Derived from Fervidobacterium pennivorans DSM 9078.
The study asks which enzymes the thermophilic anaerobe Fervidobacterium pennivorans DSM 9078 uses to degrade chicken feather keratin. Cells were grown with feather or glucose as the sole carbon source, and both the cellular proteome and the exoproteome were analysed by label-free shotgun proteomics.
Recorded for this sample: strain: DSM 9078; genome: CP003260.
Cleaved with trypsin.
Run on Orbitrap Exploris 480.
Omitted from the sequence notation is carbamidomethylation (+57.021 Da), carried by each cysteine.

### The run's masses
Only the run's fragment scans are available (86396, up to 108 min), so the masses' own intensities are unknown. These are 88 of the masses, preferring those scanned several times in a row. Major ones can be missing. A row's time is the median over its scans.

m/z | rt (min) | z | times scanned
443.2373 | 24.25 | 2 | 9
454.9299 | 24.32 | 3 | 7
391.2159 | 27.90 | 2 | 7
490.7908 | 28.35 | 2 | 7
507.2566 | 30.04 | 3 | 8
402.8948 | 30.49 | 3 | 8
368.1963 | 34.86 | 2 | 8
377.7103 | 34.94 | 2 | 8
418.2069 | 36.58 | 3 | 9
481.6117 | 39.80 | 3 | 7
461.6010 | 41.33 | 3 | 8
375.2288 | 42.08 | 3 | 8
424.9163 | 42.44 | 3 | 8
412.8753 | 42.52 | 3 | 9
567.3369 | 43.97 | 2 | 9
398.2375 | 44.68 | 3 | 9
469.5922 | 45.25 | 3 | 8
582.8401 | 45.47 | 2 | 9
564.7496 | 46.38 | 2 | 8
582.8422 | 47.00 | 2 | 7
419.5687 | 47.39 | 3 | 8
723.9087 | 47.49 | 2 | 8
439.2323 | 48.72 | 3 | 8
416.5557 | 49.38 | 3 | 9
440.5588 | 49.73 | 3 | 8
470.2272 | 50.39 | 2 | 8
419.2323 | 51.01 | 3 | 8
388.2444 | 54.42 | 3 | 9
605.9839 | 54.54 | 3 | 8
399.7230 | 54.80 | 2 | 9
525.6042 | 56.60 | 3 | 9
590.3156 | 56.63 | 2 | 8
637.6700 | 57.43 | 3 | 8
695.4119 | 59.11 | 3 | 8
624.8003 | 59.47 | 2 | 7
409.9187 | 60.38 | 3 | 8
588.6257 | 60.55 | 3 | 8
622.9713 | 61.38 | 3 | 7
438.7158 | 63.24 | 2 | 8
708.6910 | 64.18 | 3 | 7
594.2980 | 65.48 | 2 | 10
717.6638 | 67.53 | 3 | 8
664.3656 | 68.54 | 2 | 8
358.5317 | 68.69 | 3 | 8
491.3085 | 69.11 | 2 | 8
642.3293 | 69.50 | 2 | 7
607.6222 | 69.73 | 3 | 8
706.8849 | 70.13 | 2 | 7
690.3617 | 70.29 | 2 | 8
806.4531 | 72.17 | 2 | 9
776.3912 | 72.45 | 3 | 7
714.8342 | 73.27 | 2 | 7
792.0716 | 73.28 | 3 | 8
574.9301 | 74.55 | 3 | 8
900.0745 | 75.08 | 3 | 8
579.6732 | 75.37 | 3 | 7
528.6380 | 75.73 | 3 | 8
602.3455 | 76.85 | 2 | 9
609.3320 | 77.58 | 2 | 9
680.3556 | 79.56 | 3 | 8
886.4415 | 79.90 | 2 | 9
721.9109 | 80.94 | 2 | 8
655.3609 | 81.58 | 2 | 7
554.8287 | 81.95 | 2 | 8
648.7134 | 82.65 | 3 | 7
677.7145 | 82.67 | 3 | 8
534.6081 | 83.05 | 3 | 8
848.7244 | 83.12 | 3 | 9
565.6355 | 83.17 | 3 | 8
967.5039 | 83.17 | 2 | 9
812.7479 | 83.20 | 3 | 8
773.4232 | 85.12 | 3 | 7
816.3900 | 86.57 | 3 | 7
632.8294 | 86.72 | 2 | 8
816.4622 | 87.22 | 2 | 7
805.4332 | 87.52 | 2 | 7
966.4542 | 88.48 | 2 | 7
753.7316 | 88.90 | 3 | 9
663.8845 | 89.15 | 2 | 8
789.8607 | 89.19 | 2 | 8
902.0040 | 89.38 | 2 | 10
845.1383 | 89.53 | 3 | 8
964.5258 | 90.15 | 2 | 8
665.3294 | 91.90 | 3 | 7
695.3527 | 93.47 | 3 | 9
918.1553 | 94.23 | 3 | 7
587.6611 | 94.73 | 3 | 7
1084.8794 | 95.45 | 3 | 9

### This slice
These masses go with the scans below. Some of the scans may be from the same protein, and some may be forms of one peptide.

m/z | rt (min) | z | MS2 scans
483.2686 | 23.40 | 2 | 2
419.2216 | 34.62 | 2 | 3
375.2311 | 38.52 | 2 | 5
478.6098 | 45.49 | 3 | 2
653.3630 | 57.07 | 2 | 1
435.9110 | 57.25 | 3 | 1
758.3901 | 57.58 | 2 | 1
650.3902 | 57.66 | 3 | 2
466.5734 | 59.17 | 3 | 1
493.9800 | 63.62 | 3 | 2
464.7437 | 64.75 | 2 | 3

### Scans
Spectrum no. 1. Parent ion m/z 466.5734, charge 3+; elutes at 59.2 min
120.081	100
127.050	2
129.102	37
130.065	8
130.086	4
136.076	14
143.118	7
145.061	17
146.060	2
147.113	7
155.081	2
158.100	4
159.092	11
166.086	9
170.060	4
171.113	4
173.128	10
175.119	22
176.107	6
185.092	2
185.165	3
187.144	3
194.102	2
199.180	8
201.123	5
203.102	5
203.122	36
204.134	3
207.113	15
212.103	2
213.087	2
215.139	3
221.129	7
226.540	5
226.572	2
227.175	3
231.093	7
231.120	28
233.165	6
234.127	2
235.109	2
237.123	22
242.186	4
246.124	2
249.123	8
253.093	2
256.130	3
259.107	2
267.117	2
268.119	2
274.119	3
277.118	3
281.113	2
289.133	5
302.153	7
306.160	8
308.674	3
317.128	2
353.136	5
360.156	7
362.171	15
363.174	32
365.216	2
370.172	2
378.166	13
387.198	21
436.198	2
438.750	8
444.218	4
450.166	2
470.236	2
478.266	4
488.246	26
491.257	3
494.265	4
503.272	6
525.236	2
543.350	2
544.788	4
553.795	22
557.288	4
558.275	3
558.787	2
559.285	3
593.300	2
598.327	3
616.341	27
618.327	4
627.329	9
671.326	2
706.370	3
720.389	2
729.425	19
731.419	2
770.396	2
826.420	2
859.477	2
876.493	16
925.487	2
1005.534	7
Peak labels: F immonium 120.08 | b2-18 127.05 | b2 145.06 | y1 175.12 | internal PD-28 185.09 | y3(2+) 194.10 | internal SF-28 207.11 | internal PD 213.09 | internal FT-28 221.13 | internal SF 235.11 | internal LK 242.19 | internal FT 249.12 | internal EF-18 259.11 | b3-18 274.12 | internal EF 277.12 | y5(2+) 308.67 | internal FTE-18 360.16 | y6(2+) 365.22 | y3-17 370.17 | internal FTE 378.17 | y3 387.20 | y7(2+) 438.75 | y4-18 470.24 | y4 488.25 | y8-18(2+) 494.27 | y8(2+) 503.27 | internal FTEF 525.24 | y9-18(2+) 544.79 | y9(2+) 553.80 | y5-18 598.33 | y5 616.34 | y10-18(2+) 618.33 | y10(2+) 627.33 | y6 729.43 | y7 876.49 | y8 1005.53
Peptide: GSFTEFLKTPDR - 99%
From: WxcM-like protein,NAD dependent epimerase/dehydratase family protein (Ferpe_0105, H9U9S4)

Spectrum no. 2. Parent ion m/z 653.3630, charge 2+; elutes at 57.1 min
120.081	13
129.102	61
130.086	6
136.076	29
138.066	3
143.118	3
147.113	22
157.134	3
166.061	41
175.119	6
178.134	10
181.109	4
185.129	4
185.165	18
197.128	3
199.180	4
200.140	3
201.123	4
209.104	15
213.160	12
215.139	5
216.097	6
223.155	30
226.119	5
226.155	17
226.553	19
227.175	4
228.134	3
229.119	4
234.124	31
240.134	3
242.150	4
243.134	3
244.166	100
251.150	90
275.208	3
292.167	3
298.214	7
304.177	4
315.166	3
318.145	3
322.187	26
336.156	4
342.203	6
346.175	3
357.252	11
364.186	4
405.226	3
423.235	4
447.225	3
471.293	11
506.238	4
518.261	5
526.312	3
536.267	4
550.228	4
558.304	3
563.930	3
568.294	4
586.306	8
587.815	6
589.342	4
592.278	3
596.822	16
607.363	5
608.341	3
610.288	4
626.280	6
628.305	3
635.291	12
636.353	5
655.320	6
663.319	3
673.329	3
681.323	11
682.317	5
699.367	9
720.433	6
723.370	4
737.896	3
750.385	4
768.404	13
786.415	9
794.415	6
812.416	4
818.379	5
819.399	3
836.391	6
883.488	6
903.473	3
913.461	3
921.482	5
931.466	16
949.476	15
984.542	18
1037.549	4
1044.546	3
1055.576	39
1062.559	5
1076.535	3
Peak labels: y1-18 129.10 | y1-17 130.09 | Y immonium 136.08 | y1 147.11 | internal HA-28 181.11 | internal LS 201.12 | internal HA 209.10 | a2 223.16 | y2-18 226.16 | y2 244.17 | b2 251.15 | y5(2+) 304.18 | internal ATY-18 318.15 | b3 322.19 | internal ATY 336.16 | internal YLS-18 346.18 | y3 357.25 | internal YLS 364.19 | b4-18 405.23 | b4 423.24 | b5-18 568.29 | y10-18(2+) 587.82 | y10(2+) 596.82 | y6 720.43 | b7-18 768.40 | b7 786.42 | y7 883.49 | a8 921.48 | b8-18 931.47 | b8 949.48 | y8 984.54 | b9-18 1044.55 | y9 1055.58 | b9 1062.56
Peptide: LHATYLSYLPK - 99%
From: WxcM-like protein,NAD dependent epimerase/dehydratase family protein (Ferpe_0105, H9U9S4)

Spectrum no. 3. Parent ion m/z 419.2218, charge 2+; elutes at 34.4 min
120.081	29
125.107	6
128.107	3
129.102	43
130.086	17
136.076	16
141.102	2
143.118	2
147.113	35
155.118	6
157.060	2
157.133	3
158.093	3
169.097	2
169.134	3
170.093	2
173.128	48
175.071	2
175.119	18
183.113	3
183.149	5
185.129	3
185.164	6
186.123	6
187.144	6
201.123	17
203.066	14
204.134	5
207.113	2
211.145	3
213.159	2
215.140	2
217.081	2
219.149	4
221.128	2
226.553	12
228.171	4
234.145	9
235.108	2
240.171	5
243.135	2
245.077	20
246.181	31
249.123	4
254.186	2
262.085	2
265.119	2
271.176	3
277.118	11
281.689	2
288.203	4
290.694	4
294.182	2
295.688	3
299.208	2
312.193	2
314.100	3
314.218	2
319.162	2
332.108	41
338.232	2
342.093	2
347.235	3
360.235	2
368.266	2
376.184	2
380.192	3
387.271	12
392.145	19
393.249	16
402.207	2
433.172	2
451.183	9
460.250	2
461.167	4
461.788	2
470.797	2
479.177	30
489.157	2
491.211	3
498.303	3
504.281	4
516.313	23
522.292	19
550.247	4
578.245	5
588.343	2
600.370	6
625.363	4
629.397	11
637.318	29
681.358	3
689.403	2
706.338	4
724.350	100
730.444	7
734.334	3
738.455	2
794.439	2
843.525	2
Peak labels: F immonium 120.08 | y1-18 129.10 | y1-17 130.09 | y1 147.11 | a2 173.13 | internal SD-28 175.07 | b2-18 183.11 | b2 201.12 | internal SD 203.07 | internal DE-28 217.08 | y2-18 228.17 | internal DE 245.08 | y2 246.18 | internal EF-28 249.12 | internal EF 277.12 | internal SDE-18 314.10 | y5(2+) 319.16 | internal SDE 332.11 | internal EFV 376.18 | internal DEF 392.15 | y3 393.25 | internal SDEF 479.18 | internal DEFV 491.21 | y4-18 504.28 | y4 522.29 | y5 637.32 | y6-18 706.34 | y6 724.35
Peptide: LSDEFVK - 99%
From: WxcM-like protein,NAD dependent epimerase/dehydratase family protein (Ferpe_0105, H9U9S4)
Likely co-fragmented peptide: KGKPLTLEVLR [z=3] - y1 175.12 | b2 186.12 | y2 288.20 | b3 314.22 | y3 387.27 | y4 516.31 | y5 629.40 | y6 730.44 | y7 843.53

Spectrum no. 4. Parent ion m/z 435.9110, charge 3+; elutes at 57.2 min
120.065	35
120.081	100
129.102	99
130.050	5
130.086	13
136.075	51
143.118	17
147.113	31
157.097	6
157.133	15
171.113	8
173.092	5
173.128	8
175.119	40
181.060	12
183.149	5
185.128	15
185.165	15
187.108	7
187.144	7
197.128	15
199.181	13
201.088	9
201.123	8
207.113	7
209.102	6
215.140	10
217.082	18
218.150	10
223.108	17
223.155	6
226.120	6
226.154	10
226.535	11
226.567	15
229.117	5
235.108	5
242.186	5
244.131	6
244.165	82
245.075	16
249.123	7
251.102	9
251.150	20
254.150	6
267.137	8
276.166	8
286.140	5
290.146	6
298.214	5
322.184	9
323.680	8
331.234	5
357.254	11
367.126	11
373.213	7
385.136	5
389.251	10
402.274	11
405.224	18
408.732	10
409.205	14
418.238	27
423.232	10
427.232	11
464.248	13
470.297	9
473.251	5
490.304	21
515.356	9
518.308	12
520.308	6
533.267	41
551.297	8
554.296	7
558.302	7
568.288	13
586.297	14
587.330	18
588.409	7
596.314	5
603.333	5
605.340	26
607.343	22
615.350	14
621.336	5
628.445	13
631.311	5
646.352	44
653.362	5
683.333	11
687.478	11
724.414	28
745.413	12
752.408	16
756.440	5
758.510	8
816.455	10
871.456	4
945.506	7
The same neutral mass as scan 2, at another charge and at about the same time. Recurring here: that scan's b2, b3, b4, y1, y2 and y3.
Peak labels: y1-18 129.10 | y1-17 130.09 | Y immonium 136.08 | y1 147.11 | a2 223.16 | y2-18 226.15 | y2 244.17 | b2 251.15 | b3 322.18 | y3 357.25 | b4-18 405.22 | b4 423.23 | y4 520.31 | a5 558.30 | b5-18 568.29 | b5 586.30 | y5 607.34 | precursor(2+) 653.36
Peptide: LHATYLSYLPK - 99%
From: WxcM-like protein,NAD dependent epimerase/dehydratase family protein (Ferpe_0105, H9U9S4)

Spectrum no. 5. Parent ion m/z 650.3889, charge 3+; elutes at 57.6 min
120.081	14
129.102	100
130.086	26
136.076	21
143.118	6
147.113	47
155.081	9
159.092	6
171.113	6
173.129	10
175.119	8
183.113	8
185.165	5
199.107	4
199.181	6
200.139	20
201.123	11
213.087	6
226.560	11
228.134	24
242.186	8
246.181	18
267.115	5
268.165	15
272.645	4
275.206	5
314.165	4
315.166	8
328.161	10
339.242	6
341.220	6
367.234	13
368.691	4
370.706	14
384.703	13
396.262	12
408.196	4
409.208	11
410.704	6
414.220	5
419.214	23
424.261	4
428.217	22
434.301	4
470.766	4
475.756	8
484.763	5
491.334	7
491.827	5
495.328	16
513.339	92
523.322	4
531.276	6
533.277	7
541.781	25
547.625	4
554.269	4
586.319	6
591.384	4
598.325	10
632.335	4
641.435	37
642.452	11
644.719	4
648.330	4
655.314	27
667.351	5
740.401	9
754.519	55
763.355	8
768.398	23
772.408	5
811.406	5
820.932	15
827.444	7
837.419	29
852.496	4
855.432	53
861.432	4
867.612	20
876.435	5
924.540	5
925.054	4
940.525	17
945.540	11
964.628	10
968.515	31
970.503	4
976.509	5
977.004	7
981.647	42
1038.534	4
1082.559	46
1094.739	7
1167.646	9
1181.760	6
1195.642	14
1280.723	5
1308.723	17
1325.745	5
Peak labels: y1-18 129.10 | y1-17 130.09 | y1 147.11 | internal PG 155.08 | a2 171.11 | internal IS-28 173.13 | internal IS-18 183.11 | b2 199.11 | internal IN-28 200.14 | internal IS 201.12 | internal PD 213.09 | internal IN 228.13 | internal IK 242.19 | y2 246.18 | internal PGI 268.17 | internal SIN 315.17 | b6(2+) 328.16 | internal INI 341.22 | internal PGIV 367.23 | b7(2+) 384.70 | internal IKPG 396.26 | b8-18(2+) 419.21 | b8(2+) 428.22 | y8(2+) 434.30 | b9-18(2+) 475.76 | b9(2+) 484.76 | y5 513.34 | b10(2+) 541.78 | internal PDRGQ 554.27 | y11(2+) 591.38 | b11(2+) 598.33 | y6 641.44 | precursor-17(3+) 644.72 | b6 655.31 | internal PDRGQI 667.35 | a7 740.40 | y7 754.52 | b7 768.40 | b8-18 837.42 | b16(2+) 852.50 | b8 855.43 | a9 940.53 | y9-17 964.63 | b9 968.52 | y9 981.65 | b10 1082.56 | y10 1094.74 | a11 1167.65 | y11 1181.76 | b11 1195.64 | a12 1280.72 | b12 1308.72
Peptide: TPDRGQISINIIKPGIVK - 99%
From: WxcM-like protein,NAD dependent epimerase/dehydratase family protein (Ferpe_0105, H9U9S4)

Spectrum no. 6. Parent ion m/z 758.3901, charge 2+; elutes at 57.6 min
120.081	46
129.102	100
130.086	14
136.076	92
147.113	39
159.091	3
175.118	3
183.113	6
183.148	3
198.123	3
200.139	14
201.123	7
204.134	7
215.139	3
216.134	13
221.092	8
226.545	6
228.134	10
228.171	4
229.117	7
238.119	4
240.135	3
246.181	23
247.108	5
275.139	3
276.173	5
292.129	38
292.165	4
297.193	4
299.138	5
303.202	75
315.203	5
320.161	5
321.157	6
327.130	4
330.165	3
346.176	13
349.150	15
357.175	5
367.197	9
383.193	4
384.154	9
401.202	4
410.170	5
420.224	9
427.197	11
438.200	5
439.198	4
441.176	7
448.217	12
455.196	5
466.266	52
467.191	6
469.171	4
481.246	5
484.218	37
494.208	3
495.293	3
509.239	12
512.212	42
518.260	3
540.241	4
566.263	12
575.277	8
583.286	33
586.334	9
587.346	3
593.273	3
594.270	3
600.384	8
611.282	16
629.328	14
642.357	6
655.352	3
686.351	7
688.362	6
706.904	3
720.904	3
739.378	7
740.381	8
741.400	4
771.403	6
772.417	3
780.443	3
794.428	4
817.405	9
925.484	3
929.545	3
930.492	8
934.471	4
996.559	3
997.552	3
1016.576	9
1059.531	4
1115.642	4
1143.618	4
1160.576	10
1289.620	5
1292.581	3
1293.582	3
Peak labels: -
Peptide: unknown
Some peaks fit a peptide that may have been co-isolated: NLETEIELGGGQEK [z=2] - y1 147.11 | b2 228.13 | b3 357.18 | y5 518.26 | y6 575.28 | y7 688.36 | y8 817.41 | y9 930.49 | y10 1059.53 | y11 1160.58 | y12 1289.62

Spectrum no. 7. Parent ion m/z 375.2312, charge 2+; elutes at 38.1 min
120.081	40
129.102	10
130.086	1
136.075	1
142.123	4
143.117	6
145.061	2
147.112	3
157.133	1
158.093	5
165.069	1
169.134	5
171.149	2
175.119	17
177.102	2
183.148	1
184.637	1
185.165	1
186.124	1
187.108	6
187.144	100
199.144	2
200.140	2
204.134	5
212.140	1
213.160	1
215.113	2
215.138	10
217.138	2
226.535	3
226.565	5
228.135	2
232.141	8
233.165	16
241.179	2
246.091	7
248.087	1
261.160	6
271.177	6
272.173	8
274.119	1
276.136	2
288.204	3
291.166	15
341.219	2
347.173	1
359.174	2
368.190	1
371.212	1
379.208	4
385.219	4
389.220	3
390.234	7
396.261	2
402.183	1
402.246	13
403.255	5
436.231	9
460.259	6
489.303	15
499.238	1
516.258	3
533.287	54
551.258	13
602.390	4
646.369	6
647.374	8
Peak labels: F immonium 120.08 | y1-18 129.10 | y1-17 130.09 | y1 147.11 | y2-18 186.12 | y2-17 187.11 | y2 204.13 | a2 233.17 | b2 261.16 | y3 291.17 | y4 390.23 | y5 489.30 | y6 602.39
Peptide: FLVVSGK - 99%
From: WxcM-like protein,NAD dependent epimerase/dehydratase family protein (Ferpe_0105, H9U9S4)

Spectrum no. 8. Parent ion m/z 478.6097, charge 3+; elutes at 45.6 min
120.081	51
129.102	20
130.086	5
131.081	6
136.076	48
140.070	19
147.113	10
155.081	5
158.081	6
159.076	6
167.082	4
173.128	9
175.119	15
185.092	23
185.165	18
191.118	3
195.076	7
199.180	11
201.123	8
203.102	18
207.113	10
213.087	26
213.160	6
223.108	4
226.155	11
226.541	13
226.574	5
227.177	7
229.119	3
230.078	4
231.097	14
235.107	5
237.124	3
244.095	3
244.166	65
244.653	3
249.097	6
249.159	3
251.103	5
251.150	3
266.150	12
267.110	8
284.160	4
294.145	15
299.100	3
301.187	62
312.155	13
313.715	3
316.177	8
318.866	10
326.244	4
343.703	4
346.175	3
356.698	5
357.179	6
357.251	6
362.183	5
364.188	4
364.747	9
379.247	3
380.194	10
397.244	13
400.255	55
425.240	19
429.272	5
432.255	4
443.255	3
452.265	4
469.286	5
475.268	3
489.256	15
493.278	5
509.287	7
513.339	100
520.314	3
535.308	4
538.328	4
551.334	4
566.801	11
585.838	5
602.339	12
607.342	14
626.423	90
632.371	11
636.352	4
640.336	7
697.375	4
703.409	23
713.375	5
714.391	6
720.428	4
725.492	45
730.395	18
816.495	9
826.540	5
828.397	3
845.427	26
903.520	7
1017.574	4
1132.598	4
Relative to scan 2, the neutral mass is about 128.10 Da heavier. Shared peaks include that scan's y1, y2, y3 and y6. Shifted by that mass: scan 2's b2 to 379.25 (b3 here), b4 to 551.33 (b5 here).
Peak labels: y1-18 129.10 | y1-17 130.09 | Y immonium 136.08 | y1 147.11 | y2-18 226.16 | y2 244.17 | y3 357.25 | b3 379.25 | y4 520.31 | b5 551.33 | y5 607.34 | b6-17 697.38 | y6-17 703.41 | b6 714.39 | y6 720.43
Peptide: KLHATYLSYLPK - 99%
From: WxcM-like protein,NAD dependent epimerase/dehydratase family protein (Ferpe_0105, H9U9S4)
Likely co-fragmented peptide: ETVIIVGPK [z=2] - b2 231.10 | y3 301.19 | y4 400.26 | y5 513.34 | y6 626.42 | y7 725.49 | y8 826.54

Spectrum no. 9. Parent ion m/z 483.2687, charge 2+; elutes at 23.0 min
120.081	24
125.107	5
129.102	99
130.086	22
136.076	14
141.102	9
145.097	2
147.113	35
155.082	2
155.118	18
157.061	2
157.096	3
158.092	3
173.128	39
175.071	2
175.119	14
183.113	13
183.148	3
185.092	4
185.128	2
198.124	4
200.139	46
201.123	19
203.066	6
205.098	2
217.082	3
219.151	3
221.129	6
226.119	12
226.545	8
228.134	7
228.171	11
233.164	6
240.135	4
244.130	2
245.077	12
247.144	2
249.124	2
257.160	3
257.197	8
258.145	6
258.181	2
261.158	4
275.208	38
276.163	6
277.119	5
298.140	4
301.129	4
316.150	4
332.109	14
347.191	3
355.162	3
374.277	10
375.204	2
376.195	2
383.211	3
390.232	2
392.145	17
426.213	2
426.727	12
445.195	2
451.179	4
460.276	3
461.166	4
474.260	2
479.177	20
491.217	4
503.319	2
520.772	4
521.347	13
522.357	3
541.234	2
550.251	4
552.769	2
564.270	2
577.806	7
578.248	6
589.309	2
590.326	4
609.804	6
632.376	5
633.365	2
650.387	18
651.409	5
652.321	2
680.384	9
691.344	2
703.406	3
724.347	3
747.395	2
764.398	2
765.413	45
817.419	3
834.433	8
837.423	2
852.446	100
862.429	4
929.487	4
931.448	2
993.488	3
Against scan 3, the neutral mass is about 128.09 Da heavier. Shared peaks include scan 3's b2 and y1. Moved by the same mass, divided by the ion's charge: scan 3's y2 to 374.28 (y3 here), y3 to 521.35 (y4 here), y4 to 650.39 (y5 here), y5 to 765.41 (y6 here), y5(2+) to 383.21 (y6(2+) here).
Peak labels: F immonium 120.08 | y1-18 129.10 | y1-17 130.09 | y1 147.11 | a2 173.13 | internal SD-28 175.07 | b2-18 183.11 | b2 201.12 | internal SD 203.07 | internal DE-28 217.08 | internal FV-28 219.15 | internal VK 228.17 | internal DE 245.08 | internal FV 247.14 | internal EF-28 249.12 | y2-18 257.20 | y2-17 258.18 | y2 275.21 | internal EF 277.12 | b3-18 298.14 | b3 316.15 | internal SDE 332.11 | y3 374.28 | y6(2+) 383.21 | internal DEF 392.15 | y7(2+) 426.73 | b4 445.20 | precursor-18(2+) 474.26 | internal SDEF 479.18 | internal DEFV 491.22 | y4 521.35 | y5-18 632.38 | y5-17 633.37 | y5 650.39 | y6 765.41 | y7-18 834.43 | y7 852.45
Peptide: LSDEFVKK - 99%
From: WxcM-like protein,NAD dependent epimerase/dehydratase family protein (Ferpe_0105, H9U9S4)

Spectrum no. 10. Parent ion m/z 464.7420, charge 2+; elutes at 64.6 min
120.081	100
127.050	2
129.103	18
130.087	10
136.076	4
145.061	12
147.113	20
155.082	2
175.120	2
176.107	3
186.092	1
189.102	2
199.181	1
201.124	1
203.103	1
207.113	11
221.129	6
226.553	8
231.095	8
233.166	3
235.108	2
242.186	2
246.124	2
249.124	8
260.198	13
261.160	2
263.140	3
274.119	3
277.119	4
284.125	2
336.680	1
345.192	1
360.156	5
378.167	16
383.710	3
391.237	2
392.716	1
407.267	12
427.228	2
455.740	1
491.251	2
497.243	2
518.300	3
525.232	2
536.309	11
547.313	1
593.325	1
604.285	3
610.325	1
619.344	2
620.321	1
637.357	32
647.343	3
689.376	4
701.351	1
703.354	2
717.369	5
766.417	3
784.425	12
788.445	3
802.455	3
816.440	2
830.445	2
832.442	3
Compared with scan 1, this peptide measures about 469.23 Da lighter. The peaks in common include that scan's b2. Moved by the same mass, divided by the ion's charge: that scan's y5 to 147.11 (y1 here), y6 to 260.20 (y2 here), y7 to 407.27 (y3 here), y8 to 536.31 (y4 here), y10(2+) to 392.72 (y6(2+) here).
Peak labels: F immonium 120.08 | b2-18 127.05 | y1-18 129.10 | y1-17 130.09 | b2 145.06 | y1 147.11 | internal SF-28 207.11 | internal FT-28 221.13 | internal FL-28 233.17 | internal SF 235.11 | y2-18 242.19 | internal FT 249.12 | y2 260.20 | internal FL 261.16 | b3-18 274.12 | internal EF 277.12 | internal FTE-18 360.16 | internal FTE 378.17 | y6-18(2+) 383.71 | y6(2+) 392.72 | y3 407.27 | y7-18(2+) 427.23 | precursor-18(2+) 455.74 | internal TEFL 491.25 | y4-18 518.30 | internal FTEF 525.23 | y4 536.31 | y5-18 619.34 | y5 637.36 | y6-18 766.42 | y6 784.43
Peptide: GSFTEFLK - 99%
From: WxcM-like protein,NAD dependent epimerase/dehydratase family protein (Ferpe_0105, H9U9S4)

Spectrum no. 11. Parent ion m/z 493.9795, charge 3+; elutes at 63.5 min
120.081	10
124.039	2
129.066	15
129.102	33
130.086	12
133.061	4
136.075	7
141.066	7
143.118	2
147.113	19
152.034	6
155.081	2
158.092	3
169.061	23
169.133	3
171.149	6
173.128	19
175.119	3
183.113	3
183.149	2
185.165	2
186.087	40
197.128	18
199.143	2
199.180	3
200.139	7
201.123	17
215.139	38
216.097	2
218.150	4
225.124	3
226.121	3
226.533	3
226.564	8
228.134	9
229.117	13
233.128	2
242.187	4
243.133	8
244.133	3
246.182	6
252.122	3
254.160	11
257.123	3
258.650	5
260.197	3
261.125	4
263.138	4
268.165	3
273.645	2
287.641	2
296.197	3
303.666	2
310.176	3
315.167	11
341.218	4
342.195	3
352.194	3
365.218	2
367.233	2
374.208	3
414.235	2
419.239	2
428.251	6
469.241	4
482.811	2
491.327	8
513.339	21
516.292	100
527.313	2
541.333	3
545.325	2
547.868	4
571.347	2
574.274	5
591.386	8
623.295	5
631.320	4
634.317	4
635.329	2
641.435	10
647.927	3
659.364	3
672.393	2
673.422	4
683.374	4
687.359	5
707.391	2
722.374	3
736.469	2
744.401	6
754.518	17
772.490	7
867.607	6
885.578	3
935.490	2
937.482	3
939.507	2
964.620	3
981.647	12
Compared with scan 5, this peptide measures about 469.23 Da lighter. Recurring here: scan 5's y1, y2, y5, y6, y7, y9 and y11(2+). Shifted by that mass: that scan's b6 to 186.09 (b2 here).
Peak labels: y1-18 129.10 | y1-17 130.09 | y1 147.11 | a2 158.09 | b2-17 169.06 | b2 186.09 | y2 246.18 | internal PGI 268.17 | internal SIN 315.17 | internal INI 341.22 | internal PGIV 367.23 | internal ISIN 428.25 | y9-17(2+) 482.81 | y9(2+) 491.33 | y5 513.34 | y10(2+) 547.87 | y11(2+) 591.39 | y6 641.44 | y12(2+) 647.93 | y7 754.52 | y8 867.61 | y9-17 964.62 | y9 981.65
Peptide: GQISINIIKPGIVK - 99%
From: WxcM-like protein,NAD dependent epimerase/dehydratase family protein (Ferpe_0105, H9U9S4)

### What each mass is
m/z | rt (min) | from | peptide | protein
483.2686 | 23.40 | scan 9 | LSDEFVKK | WxcM-like protein,NAD dependent epimerase/dehydratase family protein (H9U9S4)
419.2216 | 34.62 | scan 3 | LSDEFVK | WxcM-like protein,NAD dependent epimerase/dehydratase family protein (H9U9S4)
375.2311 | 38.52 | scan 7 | FLVVSGK | WxcM-like protein,NAD dependent epimerase/dehydratase family protein (H9U9S4)
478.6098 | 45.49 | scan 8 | KLHATYLSYLPK | WxcM-like protein,NAD dependent epimerase/dehydratase family protein (H9U9S4)
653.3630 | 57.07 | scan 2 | LHATYLSYLPK | WxcM-like protein,NAD dependent epimerase/dehydratase family protein (H9U9S4)
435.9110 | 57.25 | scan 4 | LHATYLSYLPK | WxcM-like protein,NAD dependent epimerase/dehydratase family protein (H9U9S4)
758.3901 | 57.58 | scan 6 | unlabelled | -
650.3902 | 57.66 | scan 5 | TPDRGQISINIIKPGIVK | WxcM-like protein,NAD dependent epimerase/dehydratase family protein (H9U9S4)
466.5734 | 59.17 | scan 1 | GSFTEFLKTPDR | WxcM-like protein,NAD dependent epimerase/dehydratase family protein (H9U9S4)
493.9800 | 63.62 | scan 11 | GQISINIIKPGIVK | WxcM-like protein,NAD dependent epimerase/dehydratase family protein (H9U9S4)
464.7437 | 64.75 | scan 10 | GSFTEFLK | WxcM-like protein,NAD dependent epimerase/dehydratase family protein (H9U9S4)

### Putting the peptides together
- Scans 1, 2, 3, 4, 5, 7, 8, 9, 10 and 11: 9 peptides of WxcM-like protein,NAD dependent epimerase/dehydratase family protein (Ferpe_0105, H9U9S4). These scans cover residues 227-245, 260-285 and 297-303 of its 369 residues.